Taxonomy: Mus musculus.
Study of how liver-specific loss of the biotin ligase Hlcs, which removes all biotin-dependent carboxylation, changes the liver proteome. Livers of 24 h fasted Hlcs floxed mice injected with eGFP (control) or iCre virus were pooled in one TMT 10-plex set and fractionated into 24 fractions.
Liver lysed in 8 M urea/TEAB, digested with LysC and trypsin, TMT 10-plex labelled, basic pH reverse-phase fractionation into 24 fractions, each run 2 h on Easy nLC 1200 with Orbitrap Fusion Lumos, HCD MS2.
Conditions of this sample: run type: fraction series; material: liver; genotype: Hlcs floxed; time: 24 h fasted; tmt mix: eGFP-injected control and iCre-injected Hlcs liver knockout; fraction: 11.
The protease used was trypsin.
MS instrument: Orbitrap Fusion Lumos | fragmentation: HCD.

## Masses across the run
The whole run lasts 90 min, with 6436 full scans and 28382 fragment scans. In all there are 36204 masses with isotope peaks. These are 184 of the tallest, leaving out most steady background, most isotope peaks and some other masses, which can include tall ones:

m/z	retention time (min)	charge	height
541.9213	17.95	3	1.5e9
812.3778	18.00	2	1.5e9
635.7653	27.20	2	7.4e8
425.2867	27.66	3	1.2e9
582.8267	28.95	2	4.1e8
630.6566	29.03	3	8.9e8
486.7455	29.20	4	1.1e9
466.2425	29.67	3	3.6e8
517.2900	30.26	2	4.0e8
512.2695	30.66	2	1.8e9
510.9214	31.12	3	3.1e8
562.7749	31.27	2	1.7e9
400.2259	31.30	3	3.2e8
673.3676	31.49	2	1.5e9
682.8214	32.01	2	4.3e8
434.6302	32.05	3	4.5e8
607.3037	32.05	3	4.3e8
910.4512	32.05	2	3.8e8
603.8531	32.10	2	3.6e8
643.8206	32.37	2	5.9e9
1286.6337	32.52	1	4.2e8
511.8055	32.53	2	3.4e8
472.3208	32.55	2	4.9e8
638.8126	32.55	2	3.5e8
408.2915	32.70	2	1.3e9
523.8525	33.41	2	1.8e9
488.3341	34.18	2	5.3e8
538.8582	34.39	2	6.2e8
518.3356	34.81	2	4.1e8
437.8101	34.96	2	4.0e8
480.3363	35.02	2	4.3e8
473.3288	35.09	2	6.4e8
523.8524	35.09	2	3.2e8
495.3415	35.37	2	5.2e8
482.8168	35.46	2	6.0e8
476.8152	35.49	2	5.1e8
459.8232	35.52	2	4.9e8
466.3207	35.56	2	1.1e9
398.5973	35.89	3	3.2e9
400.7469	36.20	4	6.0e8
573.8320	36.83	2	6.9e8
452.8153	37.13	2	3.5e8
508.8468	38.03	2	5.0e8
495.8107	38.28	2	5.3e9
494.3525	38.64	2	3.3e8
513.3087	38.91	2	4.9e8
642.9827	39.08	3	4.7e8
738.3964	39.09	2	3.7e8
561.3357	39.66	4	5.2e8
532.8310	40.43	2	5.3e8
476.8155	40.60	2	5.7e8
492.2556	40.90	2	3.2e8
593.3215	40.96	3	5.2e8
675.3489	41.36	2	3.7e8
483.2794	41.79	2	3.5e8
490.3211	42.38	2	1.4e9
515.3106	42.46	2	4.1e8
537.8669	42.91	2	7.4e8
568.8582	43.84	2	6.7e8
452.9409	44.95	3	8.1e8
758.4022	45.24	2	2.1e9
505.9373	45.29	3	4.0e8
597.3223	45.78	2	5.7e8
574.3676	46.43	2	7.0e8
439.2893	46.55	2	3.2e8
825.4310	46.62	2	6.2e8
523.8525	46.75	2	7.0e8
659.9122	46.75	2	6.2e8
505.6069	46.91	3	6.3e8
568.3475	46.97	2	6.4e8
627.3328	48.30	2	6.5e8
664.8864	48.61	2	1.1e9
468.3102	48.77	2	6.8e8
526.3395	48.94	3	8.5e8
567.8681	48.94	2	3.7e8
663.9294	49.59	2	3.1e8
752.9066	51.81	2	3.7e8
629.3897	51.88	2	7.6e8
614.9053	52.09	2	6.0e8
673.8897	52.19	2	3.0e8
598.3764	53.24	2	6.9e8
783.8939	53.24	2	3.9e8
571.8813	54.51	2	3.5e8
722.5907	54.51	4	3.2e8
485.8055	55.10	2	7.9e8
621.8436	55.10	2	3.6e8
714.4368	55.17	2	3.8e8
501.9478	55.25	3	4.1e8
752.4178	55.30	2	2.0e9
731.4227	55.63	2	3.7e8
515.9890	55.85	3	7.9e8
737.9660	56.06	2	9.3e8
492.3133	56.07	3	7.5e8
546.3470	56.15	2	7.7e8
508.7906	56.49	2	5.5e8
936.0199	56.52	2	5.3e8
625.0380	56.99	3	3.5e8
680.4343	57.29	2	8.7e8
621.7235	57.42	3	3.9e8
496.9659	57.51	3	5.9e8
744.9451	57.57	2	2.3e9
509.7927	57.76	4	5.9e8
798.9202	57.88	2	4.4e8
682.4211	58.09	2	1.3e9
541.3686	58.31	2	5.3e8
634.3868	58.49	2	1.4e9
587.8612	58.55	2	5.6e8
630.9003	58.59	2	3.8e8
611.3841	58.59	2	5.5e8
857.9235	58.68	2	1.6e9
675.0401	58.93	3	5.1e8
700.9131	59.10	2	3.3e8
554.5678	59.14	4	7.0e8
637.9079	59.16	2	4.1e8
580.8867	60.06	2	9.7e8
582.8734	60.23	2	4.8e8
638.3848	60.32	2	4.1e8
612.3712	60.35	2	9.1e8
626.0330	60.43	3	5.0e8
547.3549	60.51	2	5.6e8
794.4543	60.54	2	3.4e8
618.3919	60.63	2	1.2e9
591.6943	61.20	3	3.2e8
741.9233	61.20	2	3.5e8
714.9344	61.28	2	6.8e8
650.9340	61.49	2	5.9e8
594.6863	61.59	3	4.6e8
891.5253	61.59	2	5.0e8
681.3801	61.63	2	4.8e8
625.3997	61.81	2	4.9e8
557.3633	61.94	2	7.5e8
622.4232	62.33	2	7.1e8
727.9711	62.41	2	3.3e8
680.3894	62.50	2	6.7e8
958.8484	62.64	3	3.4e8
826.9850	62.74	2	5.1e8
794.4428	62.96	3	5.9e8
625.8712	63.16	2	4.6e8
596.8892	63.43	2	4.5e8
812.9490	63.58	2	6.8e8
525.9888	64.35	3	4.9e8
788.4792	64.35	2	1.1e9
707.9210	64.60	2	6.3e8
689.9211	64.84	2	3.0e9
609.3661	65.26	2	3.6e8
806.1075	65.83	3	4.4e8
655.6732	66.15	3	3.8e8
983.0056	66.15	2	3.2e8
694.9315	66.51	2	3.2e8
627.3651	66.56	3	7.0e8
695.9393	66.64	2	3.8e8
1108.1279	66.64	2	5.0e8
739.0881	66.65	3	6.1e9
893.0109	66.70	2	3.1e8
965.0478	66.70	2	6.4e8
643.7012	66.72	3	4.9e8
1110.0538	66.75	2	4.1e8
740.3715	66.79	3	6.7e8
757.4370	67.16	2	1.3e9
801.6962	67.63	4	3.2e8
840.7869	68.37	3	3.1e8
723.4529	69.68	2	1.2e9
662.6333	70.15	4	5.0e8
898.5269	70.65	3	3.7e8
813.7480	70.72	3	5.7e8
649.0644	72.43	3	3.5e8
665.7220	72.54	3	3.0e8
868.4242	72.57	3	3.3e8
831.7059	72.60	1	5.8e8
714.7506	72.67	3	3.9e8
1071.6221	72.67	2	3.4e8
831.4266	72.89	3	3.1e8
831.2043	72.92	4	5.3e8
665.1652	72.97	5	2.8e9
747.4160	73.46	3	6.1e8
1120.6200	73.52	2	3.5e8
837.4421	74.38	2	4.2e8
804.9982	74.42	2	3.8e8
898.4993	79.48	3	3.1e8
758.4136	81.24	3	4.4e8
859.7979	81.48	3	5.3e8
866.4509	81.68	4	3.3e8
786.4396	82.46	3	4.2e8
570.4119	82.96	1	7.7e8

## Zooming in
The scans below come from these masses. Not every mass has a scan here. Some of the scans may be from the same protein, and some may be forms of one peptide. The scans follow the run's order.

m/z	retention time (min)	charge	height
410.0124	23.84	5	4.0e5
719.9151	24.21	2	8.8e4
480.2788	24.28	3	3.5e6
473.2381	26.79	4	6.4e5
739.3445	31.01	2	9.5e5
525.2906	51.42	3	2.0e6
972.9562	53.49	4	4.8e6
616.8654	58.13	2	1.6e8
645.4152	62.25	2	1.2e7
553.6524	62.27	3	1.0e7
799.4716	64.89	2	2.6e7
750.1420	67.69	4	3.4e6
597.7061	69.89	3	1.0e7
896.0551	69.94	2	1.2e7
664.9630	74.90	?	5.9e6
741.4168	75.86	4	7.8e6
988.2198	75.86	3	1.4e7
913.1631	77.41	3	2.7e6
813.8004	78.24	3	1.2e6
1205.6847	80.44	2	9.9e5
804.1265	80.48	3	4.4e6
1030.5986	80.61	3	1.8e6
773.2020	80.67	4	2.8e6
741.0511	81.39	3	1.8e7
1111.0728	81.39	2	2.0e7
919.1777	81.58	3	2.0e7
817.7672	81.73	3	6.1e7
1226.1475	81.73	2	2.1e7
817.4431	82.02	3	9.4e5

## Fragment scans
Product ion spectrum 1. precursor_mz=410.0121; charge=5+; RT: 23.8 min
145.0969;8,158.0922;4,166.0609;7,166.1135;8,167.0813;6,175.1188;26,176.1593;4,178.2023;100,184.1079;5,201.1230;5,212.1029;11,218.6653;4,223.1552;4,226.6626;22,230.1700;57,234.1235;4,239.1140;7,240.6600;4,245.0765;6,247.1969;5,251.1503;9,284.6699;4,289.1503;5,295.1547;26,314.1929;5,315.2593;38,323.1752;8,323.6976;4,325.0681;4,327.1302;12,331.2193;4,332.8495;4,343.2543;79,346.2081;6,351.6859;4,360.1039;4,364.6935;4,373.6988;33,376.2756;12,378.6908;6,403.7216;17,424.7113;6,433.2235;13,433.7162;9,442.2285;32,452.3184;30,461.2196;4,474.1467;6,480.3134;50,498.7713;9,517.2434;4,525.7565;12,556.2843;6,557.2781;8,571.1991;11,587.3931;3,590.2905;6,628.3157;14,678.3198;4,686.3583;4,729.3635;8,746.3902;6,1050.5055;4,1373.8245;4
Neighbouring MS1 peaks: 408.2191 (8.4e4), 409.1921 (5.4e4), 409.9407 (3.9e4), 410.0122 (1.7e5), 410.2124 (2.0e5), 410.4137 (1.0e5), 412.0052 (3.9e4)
Likeliest peptide: [+229.1629]-LHPNDEDIHTANERR (confidence 99%)
Ion assignments: 175.1188 y1, 331.2193 y2, 166.1135 y2^2+, 323.1752 y5^2+, 746.3902 y6, 373.6988 y6^2+, 442.2285 y7^2+, 295.1547 y7^3+, 498.7713 y8^2+, 332.8495 y8^3+, 556.2843 y9^2+, 678.3198 y11^2+, 343.2543 b1, 480.3134 b2, 240.6600 b2^2+, 346.2081 b4^2+, 403.7216 b5^2+, 1050.5055 b7, 525.7565 b7^2+, 158.0922 y1-17, 314.1929 y2-17, 557.2781 y4-17, 628.3157 y5-17, 729.3635 y6-17, 364.6935 y6-18^2+, 433.2235 y7-18^2+, 433.7162 y7-17^2+, 517.2434 b7-17^2+, 315.2593 a1, 452.3184 a2, 184.1079 int. PN-28, 212.1029 int. PN, 223.1552 int. IH-28, 239.1140 int. HT, 245.0765 int. DE, 251.1503 int. IH, 327.1302 int. PND, 360.1039 int. DED, 474.1467 int. NDED, 571.1991 int. PNDED, 230.1700 tag ion

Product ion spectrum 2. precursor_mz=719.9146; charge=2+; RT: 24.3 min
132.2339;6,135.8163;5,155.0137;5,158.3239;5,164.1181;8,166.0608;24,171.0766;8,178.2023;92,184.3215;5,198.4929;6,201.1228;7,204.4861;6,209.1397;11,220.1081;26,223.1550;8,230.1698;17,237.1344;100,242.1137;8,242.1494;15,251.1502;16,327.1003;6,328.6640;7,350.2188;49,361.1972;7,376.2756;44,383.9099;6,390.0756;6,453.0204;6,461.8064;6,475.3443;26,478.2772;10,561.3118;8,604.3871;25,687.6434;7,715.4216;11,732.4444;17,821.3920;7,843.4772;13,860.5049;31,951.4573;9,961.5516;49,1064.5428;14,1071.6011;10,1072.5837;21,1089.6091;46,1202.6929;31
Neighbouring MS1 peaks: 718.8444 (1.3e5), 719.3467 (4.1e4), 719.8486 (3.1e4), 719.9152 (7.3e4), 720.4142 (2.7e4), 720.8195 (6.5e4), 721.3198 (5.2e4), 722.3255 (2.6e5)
Likeliest peptide: VHLQTQQEVK[+229.1629] (confidence 99%)
Ion assignments: 376.2756 y1, 475.3443 y2, 604.3871 y3, 732.4444 y4, 860.5049 y5, 961.5516 y6, 1089.6091 y7, 1202.6929 y8, 237.1344 b2, 350.2188 b3, 478.2772 b4, 715.4216 y4-17, 843.4772 y5-17, 1071.6011 y7-18, 1072.5837 y7-17, 561.3118 b5-18, 209.1397 a2, 223.1550 int. HL-28, 242.1494 int. LQ, 251.1502 int. HL, 230.1698 tag ion

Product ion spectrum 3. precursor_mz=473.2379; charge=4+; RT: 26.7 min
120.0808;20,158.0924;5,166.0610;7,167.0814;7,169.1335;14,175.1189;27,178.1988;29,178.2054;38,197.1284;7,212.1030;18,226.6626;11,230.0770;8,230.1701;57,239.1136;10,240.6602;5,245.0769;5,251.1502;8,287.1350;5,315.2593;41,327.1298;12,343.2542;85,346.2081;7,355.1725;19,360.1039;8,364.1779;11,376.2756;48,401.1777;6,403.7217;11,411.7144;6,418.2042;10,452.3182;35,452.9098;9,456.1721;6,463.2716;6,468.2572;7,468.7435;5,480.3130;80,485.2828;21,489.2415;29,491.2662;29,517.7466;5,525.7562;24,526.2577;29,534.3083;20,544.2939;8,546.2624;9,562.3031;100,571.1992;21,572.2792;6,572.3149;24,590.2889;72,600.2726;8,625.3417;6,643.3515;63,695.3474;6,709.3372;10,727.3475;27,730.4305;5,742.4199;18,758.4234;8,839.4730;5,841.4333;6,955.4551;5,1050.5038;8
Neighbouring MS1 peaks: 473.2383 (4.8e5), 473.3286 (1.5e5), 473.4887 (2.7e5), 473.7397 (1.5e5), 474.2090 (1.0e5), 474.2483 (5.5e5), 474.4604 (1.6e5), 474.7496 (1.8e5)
Against scan 1, the neutral mass is about 156.10 Da lighter. Recurring here: scan 1's b1, b2, b2^2+, b4^2+, b5^2+, b7, b7^2+ and y1. Moved by the same mass, divided by the ion's charge: scan 1's y6 to 590.2889 (y5 here), y7^2+ to 364.1779 (y6^2+ here), y11^2+ to 600.2726 (y10^2+ here).
Likeliest peptide: [+229.1629]-LHPNDEDIHTANER (confidence 99%)
Ion assignments: 175.1189 y1, 418.2042 y3, 489.2415 y4, 590.2889 y5, 727.3475 y6, 364.1779 y6^2+, 955.4551 y8, 600.2726 y10^2+, 343.2542 b1, 480.3130 b2, 240.6602 b2^2+, 346.2081 b4^2+, 403.7217 b5^2+, 1050.5038 b7, 525.7562 b7^2+, 158.0924 y1-17, 287.1350 y2-17, 401.1777 y3-17, 572.2792 y5-18, 709.3372 y6-18, 355.1725 y6-18^2+, 411.7144 y7-18^2+, 315.2593 a1, 452.3182 a2, 212.1030 int. PN, 230.0770 int. ND, 239.1136 int. HT, 245.0769 int. DE, 251.1502 int. IH, 327.1298 int. PND, 360.1039 int. DED, 456.1721 int. PNDE, 571.1992 int. PNDED, 230.1701 tag ion, 526.2577 b7^2+ M+1

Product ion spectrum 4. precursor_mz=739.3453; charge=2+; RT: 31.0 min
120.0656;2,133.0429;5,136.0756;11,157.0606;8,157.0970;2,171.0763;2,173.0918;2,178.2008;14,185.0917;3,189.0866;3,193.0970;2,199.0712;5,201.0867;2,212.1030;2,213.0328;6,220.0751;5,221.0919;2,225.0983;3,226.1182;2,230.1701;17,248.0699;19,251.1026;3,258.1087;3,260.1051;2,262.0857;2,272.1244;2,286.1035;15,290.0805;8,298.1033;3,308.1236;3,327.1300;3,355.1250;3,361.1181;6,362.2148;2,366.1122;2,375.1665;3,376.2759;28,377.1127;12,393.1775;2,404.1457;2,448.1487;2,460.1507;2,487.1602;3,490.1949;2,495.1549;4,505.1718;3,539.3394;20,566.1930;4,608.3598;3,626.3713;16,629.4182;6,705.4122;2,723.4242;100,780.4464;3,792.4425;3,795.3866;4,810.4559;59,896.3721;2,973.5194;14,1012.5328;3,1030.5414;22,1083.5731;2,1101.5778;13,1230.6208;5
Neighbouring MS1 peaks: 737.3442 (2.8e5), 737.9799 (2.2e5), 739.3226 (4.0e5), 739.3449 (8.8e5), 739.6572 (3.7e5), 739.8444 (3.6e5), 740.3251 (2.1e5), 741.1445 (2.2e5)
Likeliest peptide: SC[+57.0215]EAGYSPSYK[+229.1629] (confidence 99%)
Ion assignments: 376.2759 y1, 539.3394 y2, 626.3713 y3, 723.4242 y4, 810.4559 y5, 973.5194 y6, 1030.5414 y7, 1101.5778 y8, 1230.6208 y9, 248.0699 b2, 377.1127 b3, 448.1487 b4, 505.1718 b5, 608.3598 y3-18, 705.4122 y4-18, 792.4425 y5-18, 1012.5328 y7-18, 1083.5731 y8-18, 487.1602 b5-18, 220.0751 a2, 157.0970 int. SP-28, 173.0918 int. EA-28, 185.0917 int. SP, 193.0970 int. GY-28, 201.0867 int. EA, 221.0919 int. GY, 251.1026 int. YS, 258.1087 int. EAG, 262.0857 int. C[+57.0215]E-28, 272.1244 int. SPS, 290.0805 int. C[+57.0215]E, 308.1236 int. GYS, 361.1181 int. C[+57.0215]EA, 133.0429 imm(C(cam)), 136.0756 imm(Y), 230.1701 tag ion

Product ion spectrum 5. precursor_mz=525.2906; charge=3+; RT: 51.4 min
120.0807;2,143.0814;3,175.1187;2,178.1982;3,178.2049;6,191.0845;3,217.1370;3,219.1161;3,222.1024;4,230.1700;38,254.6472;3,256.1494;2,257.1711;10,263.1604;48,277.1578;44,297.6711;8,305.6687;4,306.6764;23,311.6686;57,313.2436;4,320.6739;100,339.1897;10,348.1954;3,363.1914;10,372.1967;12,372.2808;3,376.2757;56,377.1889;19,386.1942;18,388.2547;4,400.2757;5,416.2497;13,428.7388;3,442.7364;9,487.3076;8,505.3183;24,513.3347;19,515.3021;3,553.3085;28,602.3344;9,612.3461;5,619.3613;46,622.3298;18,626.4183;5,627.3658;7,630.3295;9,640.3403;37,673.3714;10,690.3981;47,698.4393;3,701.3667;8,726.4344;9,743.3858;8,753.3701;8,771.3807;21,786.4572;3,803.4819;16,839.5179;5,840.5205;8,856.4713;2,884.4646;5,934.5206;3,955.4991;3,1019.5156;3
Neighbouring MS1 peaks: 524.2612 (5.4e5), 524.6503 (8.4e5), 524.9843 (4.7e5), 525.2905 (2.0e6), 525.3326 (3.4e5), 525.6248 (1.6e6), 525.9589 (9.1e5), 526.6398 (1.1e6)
Likeliest peptide: [+229.1629]-WHSMLANEK[+229.1629] (confidence 99%)
Ion assignments: 376.2757 y1, 505.3183 y2, 619.3613 y3, 690.3981 y4, 803.4819 y5, 934.5206 y6, 416.2497 b1, 553.3085 b2, 277.1578 b2^2+, 640.3403 b3, 320.6739 b3^2+, 771.3807 b4, 386.1942 b4^2+, 884.4646 b5, 442.7364 b5^2+, 955.4991 b6, 487.3076 y2-18, 602.3344 y3-17, 673.3714 y4-17, 786.4572 y5-17, 622.3298 b3-18, 311.6686 b3-18^2+, 753.3701 b4-18, 377.1889 b4-18^2+, 388.2547 a1, 612.3461 a3, 743.3858 a4, 856.4713 a5, 230.1700 tag ion

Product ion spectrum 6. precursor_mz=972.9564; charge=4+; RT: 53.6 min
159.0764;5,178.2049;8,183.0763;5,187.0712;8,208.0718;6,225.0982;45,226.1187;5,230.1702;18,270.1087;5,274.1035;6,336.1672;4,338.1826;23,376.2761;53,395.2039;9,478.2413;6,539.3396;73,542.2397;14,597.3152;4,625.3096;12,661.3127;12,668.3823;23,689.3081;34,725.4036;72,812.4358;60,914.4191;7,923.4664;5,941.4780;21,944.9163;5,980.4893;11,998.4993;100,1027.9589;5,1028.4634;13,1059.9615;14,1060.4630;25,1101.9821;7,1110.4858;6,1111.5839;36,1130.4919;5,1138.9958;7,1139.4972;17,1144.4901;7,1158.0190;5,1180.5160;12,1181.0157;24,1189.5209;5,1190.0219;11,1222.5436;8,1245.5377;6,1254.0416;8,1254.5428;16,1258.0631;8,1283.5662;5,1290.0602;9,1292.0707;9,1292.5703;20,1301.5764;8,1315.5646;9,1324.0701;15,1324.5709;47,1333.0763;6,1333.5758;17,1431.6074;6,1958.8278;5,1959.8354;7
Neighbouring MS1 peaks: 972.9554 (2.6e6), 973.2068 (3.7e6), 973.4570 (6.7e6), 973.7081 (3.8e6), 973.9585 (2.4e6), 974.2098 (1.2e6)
Likeliest peptide: SHLGM[+15.9949]FPQNSTSEANRDTETGTEASILGESGEYK[+229.1629] (confidence 99%)
Ion assignments: 376.2761 y1, 539.3396 y2, 668.3823 y3, 725.4036 y4, 812.4358 y5, 941.4780 y6, 998.4993 y7, 1111.5839 y8, 225.0982 b2, 338.1826 b3, 395.2039 b4, 542.2397 b5, 689.3081 b6, 914.4191 b8, 1028.4634 b9, 944.9163 b17^2+, 1059.9615 b19^2+, 1110.4858 b20^2+, 1138.9958 b21^2+, 1189.5209 b22^2+, 1254.0416 b23^2+, 1333.0763 b25^2+, 923.4664 y6-18, 980.4893 y7-18, 478.2413 b5-64, 625.3096 b6-64, 1101.9821 b20-17^2+, 1130.4919 b21-17^2+, 1180.5160 b22-18^2+, 1181.0157 b22-17^2+, 1245.5377 b23-17^2+, 1324.0701 b25-18^2+, 1324.5709 b25-17^2+, 661.3127 a6, 159.0764 int. TG, 187.0712 int. GE, 226.1187 int. PQ, 274.1035 int. GES, 230.1702 tag ion, 1060.4630 b19^2+ M+1, 1139.4972 b21^2+ M+1, 1190.0219 b22^2+ M+1, 1254.5428 b23^2+ M+1, 1333.5758 b25^2+ M+1

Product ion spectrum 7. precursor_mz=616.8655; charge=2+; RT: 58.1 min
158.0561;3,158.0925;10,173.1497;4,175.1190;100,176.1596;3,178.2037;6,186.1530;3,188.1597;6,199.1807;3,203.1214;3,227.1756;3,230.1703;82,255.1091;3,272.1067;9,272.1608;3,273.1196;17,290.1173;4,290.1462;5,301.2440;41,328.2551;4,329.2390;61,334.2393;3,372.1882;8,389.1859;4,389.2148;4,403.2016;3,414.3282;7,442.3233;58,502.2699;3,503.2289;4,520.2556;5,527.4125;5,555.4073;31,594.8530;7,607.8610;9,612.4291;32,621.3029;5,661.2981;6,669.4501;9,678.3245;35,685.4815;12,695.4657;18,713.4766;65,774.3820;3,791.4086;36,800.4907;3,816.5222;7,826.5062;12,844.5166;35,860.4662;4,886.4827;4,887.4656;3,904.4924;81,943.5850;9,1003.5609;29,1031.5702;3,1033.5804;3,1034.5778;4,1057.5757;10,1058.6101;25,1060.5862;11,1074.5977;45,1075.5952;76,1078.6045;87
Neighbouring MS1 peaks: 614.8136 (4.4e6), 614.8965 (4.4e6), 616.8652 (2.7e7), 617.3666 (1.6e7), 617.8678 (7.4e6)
Likeliest peptide: [+229.1629]-VLIGTMVDR (confidence 99%)
Ion assignments: 175.1190 y1, 290.1462 y2, 389.2148 y3, 520.2556 y4, 621.3029 y5, 678.3245 y6, 791.4086 y7, 904.4924 y8, 329.2390 b1, 442.3233 b2, 555.4073 b3, 612.4291 b4, 713.4766 b5, 844.5166 b6, 943.5850 b7, 1058.6101 b8, 158.0925 y1-17, 273.1196 y2-17, 372.1882 y3-17, 503.2289 y4-17, 661.2981 y6-17, 774.3820 y7-17, 886.4827 y8-18, 887.4656 y8-17, 695.4657 b5-18, 826.5062 b6-18, 301.2440 a1, 414.3282 a2, 527.4125 a3, 685.4815 a5, 816.5222 a6, 607.8610 p-18^2+, 199.1807 int. LI-28, 227.1756 int. LI, 272.1067 int. GTM-18, 272.1608 int. IGT, 290.1173 int. GTM, 389.1859 int. GTMV, 403.2016 int. IGTM, 230.1703 tag ion

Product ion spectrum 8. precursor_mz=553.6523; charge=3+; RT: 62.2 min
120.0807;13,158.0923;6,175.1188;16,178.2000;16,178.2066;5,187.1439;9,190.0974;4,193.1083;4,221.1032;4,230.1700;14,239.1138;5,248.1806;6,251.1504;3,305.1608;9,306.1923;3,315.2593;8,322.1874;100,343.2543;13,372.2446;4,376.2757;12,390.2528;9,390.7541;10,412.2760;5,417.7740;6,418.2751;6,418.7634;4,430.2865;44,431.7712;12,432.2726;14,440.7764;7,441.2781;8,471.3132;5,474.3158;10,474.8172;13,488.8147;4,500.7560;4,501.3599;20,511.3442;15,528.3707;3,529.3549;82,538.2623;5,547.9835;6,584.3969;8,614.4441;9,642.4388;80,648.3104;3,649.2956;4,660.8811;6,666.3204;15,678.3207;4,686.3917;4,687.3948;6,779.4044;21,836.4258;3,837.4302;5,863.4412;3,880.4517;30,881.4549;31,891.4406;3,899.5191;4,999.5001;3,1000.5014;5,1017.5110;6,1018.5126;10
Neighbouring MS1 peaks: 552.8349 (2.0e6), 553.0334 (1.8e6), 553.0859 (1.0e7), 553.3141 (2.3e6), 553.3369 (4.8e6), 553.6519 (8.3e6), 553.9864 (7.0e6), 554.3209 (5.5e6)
Likeliest peptide: [+229.1629]-ISVIHTLQTDFR (confidence 99%)
Ion assignments: 175.1188 y1, 322.1874 y2, 538.2623 y4, 666.3204 y5, 779.4044 y6, 880.4517 y7, 1017.5110 y8, 343.2543 b1, 430.2865 b2, 529.3549 b3, 642.4388 b4, 390.2528 b5^2+, 440.7764 b6^2+, 158.0923 y1-17, 305.1608 y2-17, 648.3104 y5-18, 649.2956 y5-17, 999.5001 y8-18, 412.2760 b2-18, 511.3442 b3-18, 431.7712 b6-18^2+, 315.2593 a1, 501.3599 a3, 614.4441 a4, 221.1032 int. HT-18, 239.1138 int. HT, 251.1504 int. IH, 120.0807 imm(F), 230.1700 tag ion, 881.4549 y7 M+1

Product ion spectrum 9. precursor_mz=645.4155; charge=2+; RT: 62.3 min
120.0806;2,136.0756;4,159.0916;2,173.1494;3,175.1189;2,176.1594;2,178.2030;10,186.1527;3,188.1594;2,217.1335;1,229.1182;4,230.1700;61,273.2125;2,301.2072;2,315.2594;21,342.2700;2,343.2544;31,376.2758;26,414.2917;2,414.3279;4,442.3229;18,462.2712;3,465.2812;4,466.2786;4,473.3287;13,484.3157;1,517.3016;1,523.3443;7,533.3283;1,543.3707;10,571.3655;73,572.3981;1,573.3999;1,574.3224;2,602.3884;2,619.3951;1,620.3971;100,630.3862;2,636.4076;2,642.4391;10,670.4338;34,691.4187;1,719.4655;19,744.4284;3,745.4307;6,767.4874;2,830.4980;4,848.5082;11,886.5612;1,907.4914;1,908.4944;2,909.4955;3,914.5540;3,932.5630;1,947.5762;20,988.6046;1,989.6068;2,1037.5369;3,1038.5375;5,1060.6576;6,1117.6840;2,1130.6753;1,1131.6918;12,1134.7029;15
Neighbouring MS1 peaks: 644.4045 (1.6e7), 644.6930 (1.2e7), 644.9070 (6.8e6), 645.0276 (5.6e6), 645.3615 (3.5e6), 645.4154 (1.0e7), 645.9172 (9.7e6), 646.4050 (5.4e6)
Likeliest peptide: [+229.1629]-IVEVPFK[+229.1629] (confidence 99%)
Ion assignments: 376.2758 y1, 523.3443 y2, 620.3971 y3, 719.4655 y4, 848.5082 y5, 947.5762 y6, 343.2544 b1, 442.3229 b2, 571.3655 b3, 670.4338 b4, 767.4874 b5, 914.5540 b6, 602.3884 y3-18, 830.4980 y5-18, 315.2594 a1, 414.3279 a2, 543.3707 a3, 642.4391 a4, 886.5612 a6, 636.4076 p-18^2+, 229.1182 int. VE, 120.0806 imm(F), 230.1700 tag ion
Probable co-eluting peptide: [+229.1629]-ALC[+57.0215]AVYEHWVPK[+229.1629] (3+), giving 414.2917 b2, 473.3287 y2, 572.3981 y3, 574.3224 b3, 744.4284 b5, 907.4914 b6

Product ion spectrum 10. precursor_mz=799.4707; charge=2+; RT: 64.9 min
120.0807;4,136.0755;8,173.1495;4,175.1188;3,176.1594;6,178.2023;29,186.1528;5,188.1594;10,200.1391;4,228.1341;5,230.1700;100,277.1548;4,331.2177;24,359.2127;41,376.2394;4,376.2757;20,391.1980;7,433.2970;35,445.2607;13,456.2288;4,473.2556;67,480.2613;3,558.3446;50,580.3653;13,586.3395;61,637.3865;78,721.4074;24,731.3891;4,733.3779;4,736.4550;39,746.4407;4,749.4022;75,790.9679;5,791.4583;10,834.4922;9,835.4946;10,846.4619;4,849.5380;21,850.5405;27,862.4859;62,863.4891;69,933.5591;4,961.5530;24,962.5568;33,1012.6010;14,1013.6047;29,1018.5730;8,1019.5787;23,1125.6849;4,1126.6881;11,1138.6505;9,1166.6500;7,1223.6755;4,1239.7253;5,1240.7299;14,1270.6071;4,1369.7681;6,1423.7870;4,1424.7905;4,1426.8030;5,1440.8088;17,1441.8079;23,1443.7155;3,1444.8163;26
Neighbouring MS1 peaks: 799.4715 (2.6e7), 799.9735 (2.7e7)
Likeliest peptide: [+229.1629]-ENLYLVGFGK[+229.1629] (confidence 99%)
Ion assignments: 376.2757 y1, 433.2970 y2, 580.3653 y3, 637.3865 y4, 736.4550 y5, 849.5380 y6, 1012.6010 y7, 1125.6849 y8, 1239.7253 y9, 359.2127 b1, 473.2556 b2, 586.3395 b3, 749.4022 b4, 862.4859 b5, 961.5530 b6, 1018.5730 b7, 456.2288 b2-17, 731.3891 b4-18, 331.2177 a1, 445.2607 a2, 558.3446 a3, 721.4074 a4, 834.4922 a5, 933.5591 a6, 200.1391 int. NL-28, 228.1341 int. NL, 277.1548 int. LY, 391.1980 int. NLY, 120.0807 imm(F), 136.0755 imm(Y), 230.1700 tag ion

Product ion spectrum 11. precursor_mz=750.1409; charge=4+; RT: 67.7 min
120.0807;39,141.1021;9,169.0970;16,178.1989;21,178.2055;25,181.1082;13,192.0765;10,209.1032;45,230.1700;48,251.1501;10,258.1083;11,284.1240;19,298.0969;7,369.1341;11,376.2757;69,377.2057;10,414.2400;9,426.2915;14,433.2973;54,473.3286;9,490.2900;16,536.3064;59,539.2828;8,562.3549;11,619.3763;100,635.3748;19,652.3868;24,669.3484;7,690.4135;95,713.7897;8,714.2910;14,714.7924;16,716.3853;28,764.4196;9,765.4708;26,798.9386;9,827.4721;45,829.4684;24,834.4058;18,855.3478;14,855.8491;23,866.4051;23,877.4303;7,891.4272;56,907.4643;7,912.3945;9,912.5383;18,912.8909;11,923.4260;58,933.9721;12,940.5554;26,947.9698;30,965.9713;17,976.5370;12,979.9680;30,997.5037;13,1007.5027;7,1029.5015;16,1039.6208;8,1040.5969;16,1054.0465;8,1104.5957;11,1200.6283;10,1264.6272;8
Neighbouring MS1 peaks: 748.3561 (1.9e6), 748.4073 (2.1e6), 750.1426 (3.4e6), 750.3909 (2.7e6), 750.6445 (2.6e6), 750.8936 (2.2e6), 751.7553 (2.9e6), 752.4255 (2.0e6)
Likeliest peptide: [+229.1629]-M[+15.9949]LPELFQC[+57.0215]HGSADNLVLHAWGK[+229.1629] (confidence 99%)
Ion assignments: 376.2757 y1, 433.2973 y2, 619.3763 y3, 690.4135 y4, 827.4721 y5, 414.2400 y5^2+, 940.5554 y6, 1039.6208 y7, 798.9386 y13^2+, 377.2057 b1, 490.2900 b2, 716.3853 b4, 829.4684 b5, 976.5370 b6, 1104.5957 b7, 1264.6272 b8, 866.4051 b13^2+, 923.4260 b14^2+, 979.9680 b15^2+, 1029.5015 b16^2+, 426.2915 b2-64, 652.3868 b4-64, 765.4708 b5-64, 912.5383 b6-64, 1040.5969 b7-64, 1200.6283 b8-64, 181.1082 int. HA-28, 209.1032 int. HA, 251.1501 int. LH, 298.0969 int. C[+57.0215]H, 120.0807 imm(F), 230.1700 tag ion

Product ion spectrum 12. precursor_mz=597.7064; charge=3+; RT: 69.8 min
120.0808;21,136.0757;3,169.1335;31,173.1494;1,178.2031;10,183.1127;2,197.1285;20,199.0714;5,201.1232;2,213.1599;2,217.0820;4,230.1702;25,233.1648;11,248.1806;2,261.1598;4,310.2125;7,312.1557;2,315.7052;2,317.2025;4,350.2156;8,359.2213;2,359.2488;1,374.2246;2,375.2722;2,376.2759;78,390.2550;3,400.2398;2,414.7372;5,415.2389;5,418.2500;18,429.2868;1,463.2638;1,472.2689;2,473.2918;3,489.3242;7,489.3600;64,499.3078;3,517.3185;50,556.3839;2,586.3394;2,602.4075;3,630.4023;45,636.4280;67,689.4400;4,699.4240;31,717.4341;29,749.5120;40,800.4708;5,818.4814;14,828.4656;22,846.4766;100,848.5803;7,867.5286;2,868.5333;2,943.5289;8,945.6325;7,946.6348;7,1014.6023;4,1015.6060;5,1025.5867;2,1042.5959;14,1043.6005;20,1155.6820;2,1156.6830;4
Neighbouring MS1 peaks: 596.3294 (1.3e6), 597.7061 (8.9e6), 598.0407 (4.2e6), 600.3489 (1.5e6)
Likeliest peptide: [+229.1629]-STVLSEPVLFLK[+229.1629] (confidence 99%)
Ion assignments: 376.2759 y1, 489.3600 y2, 636.4280 y3, 749.5120 y4, 848.5803 y5, 945.6325 y6, 317.2025 b1, 418.2500 b2, 517.3185 b3, 630.4023 b4, 717.4341 b5, 846.4766 b6, 943.5289 b7, 1042.5959 b8, 1155.6820 b9, 359.2488 y1-17, 400.2398 b2-18, 499.3078 b3-18, 699.4240 b5-18, 828.4656 b6-18, 390.2550 a2, 489.3242 a3, 602.4075 a4, 689.4400 a5, 818.4814 a6, 1014.6023 a8, 169.1335 int. PV-28, 183.1127 int. TV-18, 197.1285 int. PV, 199.0714 int. SE-18, 201.1232 int. TV, 213.1599 int. VL, 217.0820 int. SE, 233.1648 int. LF-28, 261.1598 int. LF, 310.2125 int. PVL, 120.0808 imm(F), 230.1702 tag ion, 946.6348 y6 M+1

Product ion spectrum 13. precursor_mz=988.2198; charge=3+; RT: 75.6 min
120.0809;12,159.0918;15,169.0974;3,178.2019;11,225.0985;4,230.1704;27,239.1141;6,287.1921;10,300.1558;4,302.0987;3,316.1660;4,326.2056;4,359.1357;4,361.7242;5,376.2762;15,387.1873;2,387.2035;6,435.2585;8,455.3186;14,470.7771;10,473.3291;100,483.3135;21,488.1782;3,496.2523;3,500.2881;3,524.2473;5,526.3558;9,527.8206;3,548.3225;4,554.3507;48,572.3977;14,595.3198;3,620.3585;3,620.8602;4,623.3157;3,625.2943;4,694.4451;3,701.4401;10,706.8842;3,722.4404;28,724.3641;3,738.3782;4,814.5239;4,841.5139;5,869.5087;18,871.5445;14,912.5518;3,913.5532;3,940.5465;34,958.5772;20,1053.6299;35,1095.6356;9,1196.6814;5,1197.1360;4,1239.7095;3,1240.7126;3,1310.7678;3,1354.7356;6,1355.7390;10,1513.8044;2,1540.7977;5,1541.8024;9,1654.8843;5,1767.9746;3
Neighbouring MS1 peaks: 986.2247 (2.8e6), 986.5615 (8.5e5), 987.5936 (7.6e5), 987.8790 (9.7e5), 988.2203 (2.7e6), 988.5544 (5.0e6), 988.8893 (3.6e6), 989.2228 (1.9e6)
Likeliest peptide: [+229.1629]-GPVAPAFALWDGELLTHSGLEVPK[+229.1629] (confidence 99%)
Ion assignments: 376.2762 y1, 473.3291 y2, 572.3977 y3, 701.4401 y4, 814.5239 y5, 871.5445 y6, 958.5772 y7, 1095.6356 y8, 548.3225 y8^2+, 1196.6814 y9, 287.1921 b1, 483.3135 b3, 554.3507 b4, 722.4404 b6, 869.5087 b7, 940.5465 b8, 1053.6299 b9, 1239.7095 b10, 1354.7356 b11, 1540.7977 b13, 455.3186 a3, 526.3558 a4, 694.4451 a6, 841.5139 a7, 912.5518 a8, 169.0974 int. AP, 225.0985 int. HS, 239.1141 int. TH, 300.1558 int. GEL, 302.0987 int. DGE, 316.1660 int. PAF, 359.1357 int. WDG, 387.1873 int. SGLE, 387.2035 int. APAF, 488.1782 int. WDGE, 500.2881 int. PAFAL, 120.0809 imm(F), 159.0918 imm(W), 230.1704 tag ion, 913.5532 a8 M+1, 1240.7126 b10 M+1

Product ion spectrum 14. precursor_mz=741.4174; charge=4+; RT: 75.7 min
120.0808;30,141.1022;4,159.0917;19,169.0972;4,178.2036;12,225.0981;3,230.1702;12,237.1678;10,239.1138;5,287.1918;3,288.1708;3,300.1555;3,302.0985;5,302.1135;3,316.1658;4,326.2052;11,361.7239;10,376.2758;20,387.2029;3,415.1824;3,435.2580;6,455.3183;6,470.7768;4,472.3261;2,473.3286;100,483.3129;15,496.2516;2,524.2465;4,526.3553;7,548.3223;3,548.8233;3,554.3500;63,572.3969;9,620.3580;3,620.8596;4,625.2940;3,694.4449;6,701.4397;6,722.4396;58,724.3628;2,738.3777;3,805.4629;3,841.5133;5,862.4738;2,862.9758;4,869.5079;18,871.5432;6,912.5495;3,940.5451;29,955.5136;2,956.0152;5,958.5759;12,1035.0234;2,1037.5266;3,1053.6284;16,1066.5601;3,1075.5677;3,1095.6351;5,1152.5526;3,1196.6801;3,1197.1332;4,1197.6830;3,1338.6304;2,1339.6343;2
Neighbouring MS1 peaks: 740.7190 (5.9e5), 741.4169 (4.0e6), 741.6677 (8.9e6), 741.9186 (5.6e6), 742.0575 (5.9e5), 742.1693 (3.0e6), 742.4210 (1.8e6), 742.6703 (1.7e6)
Same neutral mass as scan 13, in a different charge state and at about the same time. Shared peaks include scan 13's y2, y3, y4, y6, y7, y8, y8^2+ and y9.
Likeliest peptide: [+229.1629]-GPVAPAFALWDGELLTHSGLEVPK[+229.1629] (confidence 99%)
Ion assignments: 376.2758 y1, 473.3286 y2, 237.1678 y2^2+, 572.3969 y3, 701.4397 y4, 871.5432 y6, 958.5759 y7, 1095.6351 y8, 548.3223 y8^2+, 1196.6801 y9, 862.4738 y14^2+, 955.5136 y15^2+, 287.1918 b1, 483.3129 b3, 554.3500 b4, 722.4396 b6, 869.5079 b7, 940.5451 b8, 1053.6284 b9, 455.3183 a3, 526.3553 a4, 694.4449 a6, 841.5133 a7, 912.5495 a8, 141.1022 int. AP-28, 169.0972 int. AP, 225.0981 int. HS, 239.1138 int. TH, 300.1555 int. GEL, 302.0985 int. DGE, 302.1135 int. WD, 316.1658 int. PAF, 387.2029 int. APAF, 415.1824 int. DGEL, 120.0808 imm(F), 159.0917 imm(W), 230.1702 tag ion, 548.8233 y8^2+ M+1, 862.9758 y14^2+ M+1, 956.0152 y15^2+ M+1, 1197.6830 y9 M+1

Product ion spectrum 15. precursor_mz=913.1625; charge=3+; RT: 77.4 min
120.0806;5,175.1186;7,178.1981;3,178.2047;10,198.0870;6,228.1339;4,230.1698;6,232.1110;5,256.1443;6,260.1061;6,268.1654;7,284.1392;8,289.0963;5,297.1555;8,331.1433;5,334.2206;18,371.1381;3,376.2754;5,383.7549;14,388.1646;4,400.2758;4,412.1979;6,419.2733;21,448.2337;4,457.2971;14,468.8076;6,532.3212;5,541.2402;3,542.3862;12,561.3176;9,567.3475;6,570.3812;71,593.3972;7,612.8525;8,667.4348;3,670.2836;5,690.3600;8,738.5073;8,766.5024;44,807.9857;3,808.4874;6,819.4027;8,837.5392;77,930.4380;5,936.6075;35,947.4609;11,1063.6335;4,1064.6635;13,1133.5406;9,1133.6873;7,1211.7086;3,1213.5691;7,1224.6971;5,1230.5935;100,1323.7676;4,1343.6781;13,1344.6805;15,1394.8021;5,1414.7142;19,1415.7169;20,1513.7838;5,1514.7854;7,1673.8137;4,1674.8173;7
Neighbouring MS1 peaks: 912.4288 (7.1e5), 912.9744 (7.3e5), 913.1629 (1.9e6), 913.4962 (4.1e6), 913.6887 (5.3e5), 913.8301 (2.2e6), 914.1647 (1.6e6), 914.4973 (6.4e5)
Likeliest peptide: [+229.1629]-GIGLPVAVQC[+57.0215]VALPWQEELC[+57.0215]LR (confidence 99%)
Ion assignments: 175.1186 y1, 448.2337 y3, 561.3176 y4, 690.3600 y5, 819.4027 y6, 947.4609 y7, 1133.5406 y8, 1230.5935 y9, 1343.6781 y10, 1414.7142 y11, 1513.7838 y12, 1673.8137 y13, 400.2758 b2, 457.2971 b3, 570.3812 b4, 667.4348 b5, 766.5024 b6, 837.5392 b7, 936.6075 b8, 1064.6635 b9, 1224.6971 b10, 1323.7676 b11, 1394.8021 b12, 930.4380 y7-17, 1213.5691 y9-17, 542.3862 a4, 738.5073 a6, 228.1339 int. VQ, 232.1110 int. C[+57.0215]V-28, 256.1443 int. PW-28, 260.1061 int. C[+57.0215]V, 268.1654 int. GLP, 284.1392 int. PW, 289.0963 int. QC[+57.0215], 331.1433 int. C[+57.0215]VA, 388.1646 int. VQC[+57.0215], 412.1979 int. PWQ, 541.2402 int. PWQE, 670.2836 int. PWQEE, 230.1698 tag ion, 1344.6805 y10 M+1, 1415.7169 y11 M+1, 1514.7854 y12 M+1, 1674.8173 y13 M+1

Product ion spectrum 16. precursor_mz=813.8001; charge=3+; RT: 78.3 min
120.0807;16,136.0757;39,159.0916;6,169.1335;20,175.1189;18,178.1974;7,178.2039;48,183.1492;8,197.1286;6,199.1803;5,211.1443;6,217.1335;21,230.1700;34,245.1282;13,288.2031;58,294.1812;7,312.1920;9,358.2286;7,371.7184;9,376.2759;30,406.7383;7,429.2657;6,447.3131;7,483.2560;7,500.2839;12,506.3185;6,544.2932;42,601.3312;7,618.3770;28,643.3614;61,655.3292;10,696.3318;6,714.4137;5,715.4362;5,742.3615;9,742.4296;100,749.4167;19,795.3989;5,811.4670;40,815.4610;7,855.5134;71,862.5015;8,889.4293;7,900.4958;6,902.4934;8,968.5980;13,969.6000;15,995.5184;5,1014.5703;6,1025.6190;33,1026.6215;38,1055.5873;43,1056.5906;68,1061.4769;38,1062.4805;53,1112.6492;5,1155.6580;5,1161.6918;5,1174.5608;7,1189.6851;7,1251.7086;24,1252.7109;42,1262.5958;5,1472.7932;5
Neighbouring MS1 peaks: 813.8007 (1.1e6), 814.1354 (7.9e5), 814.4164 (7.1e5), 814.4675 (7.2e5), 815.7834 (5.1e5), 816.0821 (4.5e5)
Likeliest peptide: [+229.1629]-QADVVLLGYPVPFPLTPDIR (confidence 99%)
Ion assignments: 175.1189 y1, 288.2031 y2, 500.2839 y4, 601.3312 y5, 714.4137 y6, 811.4670 y7, 1055.5873 y9, 1251.7086 y11, 358.2286 b1, 429.2657 b2, 544.2932 b3, 643.3614 b4, 742.4296 b5, 855.5134 b6, 968.5980 b7, 1025.6190 b8, 483.2560 y4-17, 169.1335 int. PV-28, 183.1492 int. PL-28, 197.1286 int. PV, 211.1443 int. PL, 217.1335 int. PF-28, 245.1282 int. PF, 294.1812 int. PVP, 312.1920 int. PLT, 120.0807 imm(F), 136.0757 imm(Y), 230.1700 tag ion, 969.6000 b7 M+1, 1026.6215 b8 M+1

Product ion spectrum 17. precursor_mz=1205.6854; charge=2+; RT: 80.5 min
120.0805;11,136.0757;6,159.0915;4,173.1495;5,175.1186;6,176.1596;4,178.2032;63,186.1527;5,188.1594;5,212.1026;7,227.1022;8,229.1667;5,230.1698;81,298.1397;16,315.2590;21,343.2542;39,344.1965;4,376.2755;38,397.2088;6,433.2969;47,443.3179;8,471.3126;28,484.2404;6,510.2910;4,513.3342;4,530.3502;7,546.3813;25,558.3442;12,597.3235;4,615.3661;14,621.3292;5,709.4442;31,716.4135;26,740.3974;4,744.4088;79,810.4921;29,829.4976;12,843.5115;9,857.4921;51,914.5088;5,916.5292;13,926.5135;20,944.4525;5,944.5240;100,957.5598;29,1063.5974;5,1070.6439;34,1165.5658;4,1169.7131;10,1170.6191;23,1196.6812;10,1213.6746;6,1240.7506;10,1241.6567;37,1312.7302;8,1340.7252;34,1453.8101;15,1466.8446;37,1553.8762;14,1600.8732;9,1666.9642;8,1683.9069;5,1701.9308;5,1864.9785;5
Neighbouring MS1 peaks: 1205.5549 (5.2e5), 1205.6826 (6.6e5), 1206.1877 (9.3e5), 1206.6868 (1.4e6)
Likeliest peptide: [+229.1629]-LQSGELSPEAVLFTYLGK[+229.1629] (confidence 99%)
Ion assignments: 376.2755 y1, 433.2969 y2, 546.3813 y3, 709.4442 y4, 810.4921 y5, 957.5598 y6, 1070.6439 y7, 1169.7131 y8, 1240.7506 y9, 1466.8446 y11, 1553.8762 y12, 1666.9642 y13, 343.2542 b1, 471.3126 b2, 558.3442 b3, 615.3661 b4, 744.4088 b5, 857.4921 b6, 944.5240 b7, 1170.6191 b9, 1241.6567 b10, 1340.7252 b11, 1453.8101 b12, 1600.8732 b13, 1701.9308 b14, 1864.9785 b15, 926.5135 b7-18, 1683.9069 b14-18, 315.2590 a1, 443.3179 a2, 530.3502 a3, 716.4135 a5, 829.4976 a6, 916.5292 a7, 1312.7302 a11, 1196.6812 p-18^2+, 227.1022 int. PE, 298.1397 int. PEA, 397.2088 int. PEAV, 510.2910 int. PEAVL, 120.0805 imm(F), 136.0757 imm(Y), 230.1698 tag ion

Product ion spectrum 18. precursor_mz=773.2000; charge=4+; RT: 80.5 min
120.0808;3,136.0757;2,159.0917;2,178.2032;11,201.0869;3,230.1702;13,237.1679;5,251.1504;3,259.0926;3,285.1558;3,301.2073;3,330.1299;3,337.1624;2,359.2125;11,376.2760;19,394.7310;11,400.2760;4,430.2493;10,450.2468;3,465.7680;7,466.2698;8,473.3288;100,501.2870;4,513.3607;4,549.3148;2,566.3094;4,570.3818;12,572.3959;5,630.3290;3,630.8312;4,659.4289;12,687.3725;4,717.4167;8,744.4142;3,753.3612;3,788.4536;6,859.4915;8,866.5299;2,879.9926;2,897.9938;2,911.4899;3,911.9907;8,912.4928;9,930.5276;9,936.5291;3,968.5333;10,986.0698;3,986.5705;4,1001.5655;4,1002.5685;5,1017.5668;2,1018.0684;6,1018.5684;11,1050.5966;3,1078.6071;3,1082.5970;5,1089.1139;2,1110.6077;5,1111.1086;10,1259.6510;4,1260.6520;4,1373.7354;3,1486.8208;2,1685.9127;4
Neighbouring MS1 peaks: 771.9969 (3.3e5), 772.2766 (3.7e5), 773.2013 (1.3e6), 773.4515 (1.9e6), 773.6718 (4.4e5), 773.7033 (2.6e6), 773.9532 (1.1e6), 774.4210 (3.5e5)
Likeliest peptide: [+229.1629]-AVLGM[+15.9949]AAAAEELLAQHLVQGVISVPK[+229.1629] (confidence 99%)
Ion assignments: 376.2760 y1, 473.3288 y2, 237.1679 y2^2+, 572.3959 y3, 659.4289 y4, 301.2073 b1, 400.2760 b2, 513.3607 b3, 570.3818 b4, 717.4167 b5, 788.4536 b6, 859.4915 b7, 930.5276 b8, 1001.5655 b9, 1259.6510 b11, 911.4899 b16^2+, 1017.5668 b18^2+, 866.5299 b8-64, 201.0869 int. AE, 251.1504 int. HL, 259.0926 int. EE, 285.1558 int. VQG, 330.1299 int. AEE, 337.1624 int. AQH, 450.2468 int. LAQH, 230.1702 tag ion, 1002.5685 b9 M+1, 1260.6520 b11 M+1

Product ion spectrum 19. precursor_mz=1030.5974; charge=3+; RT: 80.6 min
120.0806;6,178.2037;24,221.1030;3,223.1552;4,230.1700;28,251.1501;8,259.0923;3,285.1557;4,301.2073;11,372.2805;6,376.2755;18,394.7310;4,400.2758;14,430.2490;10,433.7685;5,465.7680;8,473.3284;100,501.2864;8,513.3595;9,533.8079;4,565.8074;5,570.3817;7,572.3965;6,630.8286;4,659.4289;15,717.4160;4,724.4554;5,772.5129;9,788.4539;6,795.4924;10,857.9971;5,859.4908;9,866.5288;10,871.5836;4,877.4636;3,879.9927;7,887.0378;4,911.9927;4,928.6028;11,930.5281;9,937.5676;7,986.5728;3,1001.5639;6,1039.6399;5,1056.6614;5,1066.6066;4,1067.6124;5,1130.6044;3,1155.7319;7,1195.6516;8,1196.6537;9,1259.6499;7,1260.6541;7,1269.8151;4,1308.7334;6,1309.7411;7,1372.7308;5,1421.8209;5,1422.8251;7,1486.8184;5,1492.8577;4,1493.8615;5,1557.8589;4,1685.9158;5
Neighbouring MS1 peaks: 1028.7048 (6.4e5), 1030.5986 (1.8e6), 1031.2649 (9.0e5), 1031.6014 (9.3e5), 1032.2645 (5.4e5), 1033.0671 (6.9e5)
Same neutral mass as scan 18, in a different charge state and at about the same time. The peaks in common include scan 18's b7, b8, b9, b11, y1, y2, y3 and y4.
Likeliest peptide: [+229.1629]-AVLGM[+15.9949]AAAAEELLAQHLVQGVISVPK[+229.1629] (confidence 99%)
Ion assignments: 376.2755 y1, 473.3284 y2, 572.3965 y3, 659.4289 y4, 772.5129 y5, 871.5836 y6, 928.6028 y7, 1056.6614 y8, 1155.7319 y9, 301.2073 b1, 400.2758 b2, 513.3595 b3, 570.3817 b4, 717.4160 b5, 788.4539 b6, 859.4908 b7, 930.5281 b8, 1001.5639 b9, 1130.6044 b10, 1259.6499 b11, 1372.7308 b12, 1039.6399 y8-17, 724.4554 b6-64, 795.4924 b7-64, 866.5288 b8-64, 937.5676 b9-64, 1066.6066 b10-64, 1195.6516 b11-64, 1308.7334 b12-64, 1421.8209 b13-64, 1492.8577 b14-64, 372.2805 a2, 223.1552 int. HL-28, 251.1501 int. HL, 259.0923 int. EE, 285.1557 int. VQG, 230.1700 tag ion, 1196.6537 b11-64 M+1, 1260.6541 b11 M+1, 1309.7411 b12-64 M+1, 1422.8251 b13-64 M+1, 1493.8615 b14-64 M+1

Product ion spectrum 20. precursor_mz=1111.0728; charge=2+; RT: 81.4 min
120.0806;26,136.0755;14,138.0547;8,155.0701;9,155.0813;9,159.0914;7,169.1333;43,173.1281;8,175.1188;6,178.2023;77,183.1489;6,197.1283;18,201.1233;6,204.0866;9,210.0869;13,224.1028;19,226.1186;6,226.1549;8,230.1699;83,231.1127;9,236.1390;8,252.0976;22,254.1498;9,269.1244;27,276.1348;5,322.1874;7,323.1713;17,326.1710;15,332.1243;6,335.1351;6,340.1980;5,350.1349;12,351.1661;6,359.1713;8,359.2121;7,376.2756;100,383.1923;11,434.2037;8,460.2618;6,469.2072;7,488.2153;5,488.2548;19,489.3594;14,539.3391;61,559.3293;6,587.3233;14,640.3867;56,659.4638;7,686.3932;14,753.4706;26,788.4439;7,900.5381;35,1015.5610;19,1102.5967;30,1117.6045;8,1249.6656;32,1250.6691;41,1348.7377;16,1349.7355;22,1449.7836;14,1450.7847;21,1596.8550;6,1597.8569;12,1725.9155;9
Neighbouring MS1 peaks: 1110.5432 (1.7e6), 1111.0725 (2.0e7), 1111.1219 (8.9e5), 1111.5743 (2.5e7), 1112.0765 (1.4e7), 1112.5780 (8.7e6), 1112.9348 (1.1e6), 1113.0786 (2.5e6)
Likeliest peptide: NGPVEGAFTVFSDFLTYK[+229.1629] (confidence 99%)
Ion assignments: 376.2756 y1, 539.3391 y2, 640.3867 y3, 753.4706 y4, 900.5381 y5, 1015.5610 y6, 1102.5967 y7, 1249.6656 y8, 1348.7377 y9, 1449.7836 y10, 1596.8550 y11, 269.1244 b3, 252.0976 b3-17, 351.1661 b4-17, 155.0813 int. GP, 169.1333 int. PV-28, 173.1281 int. TV-28, 197.1283 int. PV, 201.1233 int. TV, 254.1498 int. GPV, 276.1348 int. GAF, 326.1710 int. PVE, 332.1243 int. FSD-18, 350.1349 int. FSD, 383.1923 int. GPVE, 120.0806 imm(F), 136.0755 imm(Y), 230.1699 tag ion, 1250.6691 y8 M+1, 1349.7355 y9 M+1, 1450.7847 y10 M+1

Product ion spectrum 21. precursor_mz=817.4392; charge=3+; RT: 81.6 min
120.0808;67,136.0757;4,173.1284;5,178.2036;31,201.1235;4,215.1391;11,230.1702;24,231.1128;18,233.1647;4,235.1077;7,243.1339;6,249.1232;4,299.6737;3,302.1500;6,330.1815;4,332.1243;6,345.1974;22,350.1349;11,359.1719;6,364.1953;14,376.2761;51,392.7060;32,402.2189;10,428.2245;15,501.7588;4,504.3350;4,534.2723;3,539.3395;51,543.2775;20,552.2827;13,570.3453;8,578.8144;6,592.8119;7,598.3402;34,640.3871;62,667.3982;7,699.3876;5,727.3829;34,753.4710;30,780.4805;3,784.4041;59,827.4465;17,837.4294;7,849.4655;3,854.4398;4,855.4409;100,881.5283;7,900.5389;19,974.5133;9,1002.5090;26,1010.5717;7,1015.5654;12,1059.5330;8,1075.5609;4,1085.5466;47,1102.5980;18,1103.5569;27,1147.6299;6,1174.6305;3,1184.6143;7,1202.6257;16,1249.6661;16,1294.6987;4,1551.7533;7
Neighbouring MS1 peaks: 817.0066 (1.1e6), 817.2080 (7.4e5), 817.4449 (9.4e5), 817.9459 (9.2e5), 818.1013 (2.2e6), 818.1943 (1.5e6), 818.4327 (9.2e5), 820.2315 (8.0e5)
Compared with scan 20, this peptide measures about 229.16 Da heavier. Recurring here: scan 20's y1, y2, y3, y4, y5, y6, y7 and y8.
Likeliest peptide: [+229.1629]-NGPVEGAFTVFSDFLTYK[+229.1629] (confidence 90%)
Ion assignments: 376.2761 y1, 539.3395 y2, 640.3871 y3, 753.4710 y4, 900.5389 y5, 1015.5654 y6, 1102.5980 y7, 1249.6661 y8, 854.4398 y13-17^2+, 837.4294 b7-17, 1085.5466 b9-17, 1184.6143 b10-17, 332.1243 int. FSD-18, 350.1349 int. FSD, 120.0808 imm(F), 136.0757 imm(Y), 230.1702 tag ion

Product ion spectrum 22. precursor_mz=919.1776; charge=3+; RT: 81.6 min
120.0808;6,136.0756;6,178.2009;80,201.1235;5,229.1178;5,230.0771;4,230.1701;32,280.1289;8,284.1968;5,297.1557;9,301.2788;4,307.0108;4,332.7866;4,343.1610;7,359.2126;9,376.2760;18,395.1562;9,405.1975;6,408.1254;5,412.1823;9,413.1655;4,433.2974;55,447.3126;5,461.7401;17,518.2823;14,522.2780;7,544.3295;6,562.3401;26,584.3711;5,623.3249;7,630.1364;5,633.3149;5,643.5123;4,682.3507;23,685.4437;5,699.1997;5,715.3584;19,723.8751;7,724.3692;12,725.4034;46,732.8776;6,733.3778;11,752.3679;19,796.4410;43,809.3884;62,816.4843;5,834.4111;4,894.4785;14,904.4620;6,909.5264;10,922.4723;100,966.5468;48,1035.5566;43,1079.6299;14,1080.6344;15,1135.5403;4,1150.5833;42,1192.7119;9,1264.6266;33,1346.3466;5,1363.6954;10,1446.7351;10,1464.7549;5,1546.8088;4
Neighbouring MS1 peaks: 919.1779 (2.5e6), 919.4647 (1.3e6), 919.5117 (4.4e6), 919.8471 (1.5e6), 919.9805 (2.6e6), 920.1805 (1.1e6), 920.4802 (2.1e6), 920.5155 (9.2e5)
Likeliest peptide: [+229.1629]-EYTEGLLDNVTVLIGIAYEGK[+229.1629] (confidence 99%)
Ion assignments: 376.2760 y1, 433.2974 y2, 562.3401 y3, 725.4034 y4, 796.4410 y5, 909.5264 y6, 966.5468 y7, 1079.6299 y8, 1192.7119 y9, 359.2126 b1, 522.2780 b2, 623.3249 b3, 752.3679 b4, 809.3884 b5, 922.4723 b6, 1035.5566 b7, 1150.5833 b8, 1264.6266 b9, 1363.6954 b10, 1464.7549 b11, 544.3295 y3-18, 904.4620 b6-18, 1446.7351 b11-18, 724.3692 a4, 894.4785 a6, 201.1235 int. VT, 229.1178 int. LD, 230.0771 int. DN, 284.1968 int. GLL, 343.1610 int. LDN, 136.0756 imm(Y), 230.1701 tag ion, 1080.6344 y8 M+1

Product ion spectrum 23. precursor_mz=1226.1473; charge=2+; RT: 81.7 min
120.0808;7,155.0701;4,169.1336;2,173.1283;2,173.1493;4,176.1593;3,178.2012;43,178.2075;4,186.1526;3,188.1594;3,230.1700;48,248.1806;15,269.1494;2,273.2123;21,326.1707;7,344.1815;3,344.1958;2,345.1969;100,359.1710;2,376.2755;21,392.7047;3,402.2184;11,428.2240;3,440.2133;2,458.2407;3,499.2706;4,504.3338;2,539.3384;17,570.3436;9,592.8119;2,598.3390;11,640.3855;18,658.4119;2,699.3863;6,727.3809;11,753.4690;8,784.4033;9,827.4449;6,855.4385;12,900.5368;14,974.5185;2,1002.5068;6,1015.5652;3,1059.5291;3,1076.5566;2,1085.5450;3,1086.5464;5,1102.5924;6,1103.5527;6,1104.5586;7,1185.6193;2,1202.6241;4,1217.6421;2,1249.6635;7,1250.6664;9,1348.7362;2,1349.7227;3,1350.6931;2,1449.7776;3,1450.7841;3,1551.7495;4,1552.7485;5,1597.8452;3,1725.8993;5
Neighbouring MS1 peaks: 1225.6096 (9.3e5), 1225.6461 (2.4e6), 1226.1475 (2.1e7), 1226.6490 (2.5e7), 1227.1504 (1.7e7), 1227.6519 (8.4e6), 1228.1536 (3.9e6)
Compared with scan 21, this peptide measures about 0.98 Da heavier. The peaks in common include scan 21's y1, y2, y3, y4, y5, y6, y7 and y8.
Likeliest peptide: [+229.1629]-N[+0.9840]GPVEGAFTVFSDFLTYK[+229.1629] (confidence 99%)
Ion assignments: 376.2755 y1, 539.3384 y2, 640.3855 y3, 753.4690 y4, 900.5368 y5, 1015.5652 y6, 1102.5924 y7, 1249.6635 y8, 1348.7362 y9, 1449.7776 y10, 345.1969 b1, 402.2184 b2, 499.2706 b3, 598.3390 b4, 727.3809 b5, 784.4033 b6, 855.4385 b7, 1002.5068 b8, 1103.5527 b9, 1202.6241 b10, 1551.7495 b13, 1085.5450 b9-18, 570.3436 a4, 699.3863 a5, 827.4449 a7, 974.5185 a8, 326.1707 int. PVE, 120.0808 imm(F), 230.1700 tag ion, 1086.5464 b9-18 M+1, 1104.5586 b9 M+1, 1250.6664 y8 M+1, 1450.7841 y10 M+1, 1552.7485 b13 M+1

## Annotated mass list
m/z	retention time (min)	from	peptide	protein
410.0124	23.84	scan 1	[+229.1629]-LHPNDEDIHTANERR	Asl
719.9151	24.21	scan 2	VHLQTQQEVK[+229.1629]	Slc25a10
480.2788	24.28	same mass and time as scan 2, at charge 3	VHLQTQQEVK[+229.1629]	Slc25a10
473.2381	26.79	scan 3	[+229.1629]-LHPNDEDIHTANER	Asl
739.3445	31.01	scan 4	SC[+57.0215]EAGYSPSYK[+229.1629]	Ctsb
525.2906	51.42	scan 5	[+229.1629]-WHSMLANEK[+229.1629]	Spryd4
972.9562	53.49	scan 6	SHLGM[+15.9949]FPQNSTSEANRDTETGTEASILGESGEYK[+229.1629]	Ptrh2
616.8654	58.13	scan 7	[+229.1629]-VLIGTMVDR	Asl
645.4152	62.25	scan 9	[+229.1629]-IVEVPFK[+229.1629]	Gmpr2
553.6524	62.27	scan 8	[+229.1629]-ISVIHTLQTDFR	Spryd4
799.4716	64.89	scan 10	[+229.1629]-ENLYLVGFGK[+229.1629]	Glyctk
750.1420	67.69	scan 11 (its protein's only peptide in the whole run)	[+229.1629]-M[+15.9949]LPELFQC[+57.0215]HGSADNLVLHAWGK[+229.1629]	Lyplal1 (rests on one peptide)
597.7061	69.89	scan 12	[+229.1629]-STVLSEPVLFLK[+229.1629]	Fahd1
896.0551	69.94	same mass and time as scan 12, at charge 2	[+229.1629]-STVLSEPVLFLK[+229.1629]	Fahd1
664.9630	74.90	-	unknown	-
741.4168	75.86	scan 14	[+229.1629]-GPVAPAFALWDGELLTHSGLEVPK[+229.1629]	Spryd4
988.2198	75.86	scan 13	[+229.1629]-GPVAPAFALWDGELLTHSGLEVPK[+229.1629]	Spryd4
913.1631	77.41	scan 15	[+229.1629]-GIGLPVAVQC[+57.0215]VALPWQEELC[+57.0215]LR	Faah
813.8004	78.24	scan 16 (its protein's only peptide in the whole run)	[+229.1629]-QADVVLLGYPVPFPLTPDIR	Pgghg (rests on one peptide)
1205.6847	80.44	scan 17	[+229.1629]-LQSGELSPEAVLFTYLGK[+229.1629]	Faah
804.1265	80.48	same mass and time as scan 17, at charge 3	[+229.1629]-LQSGELSPEAVLFTYLGK[+229.1629]	Faah
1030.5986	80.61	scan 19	[+229.1629]-AVLGM[+15.9949]AAAAEELLAQHLVQGVISVPK[+229.1629]	Glyctk
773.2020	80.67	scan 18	[+229.1629]-AVLGM[+15.9949]AAAAEELLAQHLVQGVISVPK[+229.1629]	Glyctk
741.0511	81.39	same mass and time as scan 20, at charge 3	NGPVEGAFTVFSDFLTYK[+229.1629]	Ctsb
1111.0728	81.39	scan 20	NGPVEGAFTVFSDFLTYK[+229.1629]	Ctsb
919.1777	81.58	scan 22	[+229.1629]-EYTEGLLDNVTVLIGIAYEGK[+229.1629]	Bpnt1
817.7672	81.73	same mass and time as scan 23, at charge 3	[+229.1629]-N[+0.9840]GPVEGAFTVFSDFLTYK[+229.1629]	Ctsb
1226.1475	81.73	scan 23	[+229.1629]-N[+0.9840]GPVEGAFTVFSDFLTYK[+229.1629]	Ctsb
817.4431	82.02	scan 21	[+229.1629]-NGPVEGAFTVFSDFLTYK[+229.1629]	Ctsb

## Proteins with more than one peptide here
- Scans 1, 3 and 7: 3 peptides of Argininosuccinate lyase (Asl, Q91YI0). These scans cover residues 81-95 and 138-146 of its 464 residues.
- Scans 4, 20, 21 and 23: 2 peptides of Cathepsin B (Ctsb, P10605). These scans cover residues 210-220 and 246-263 of its 339 residues.
- Scans 5, 8, 13 and 14: 3 peptides of SPRY domain-containing protein 4 (Spryd4, Q91WK1). These scans cover residues 131-139 and 170-205 of its 207 residues.
- Scans 10, 18 and 19: 2 peptides of Glycerate kinase (Glyctk, Q8QZY2). These scans cover residues 79-114 of its 523 residues.
- Scans 15 and 17: 2 peptides of Fatty-acid amide hydrolase 1 (Faah, O08914). These scans cover residues 86-103 and 542-563 of its 579 residues.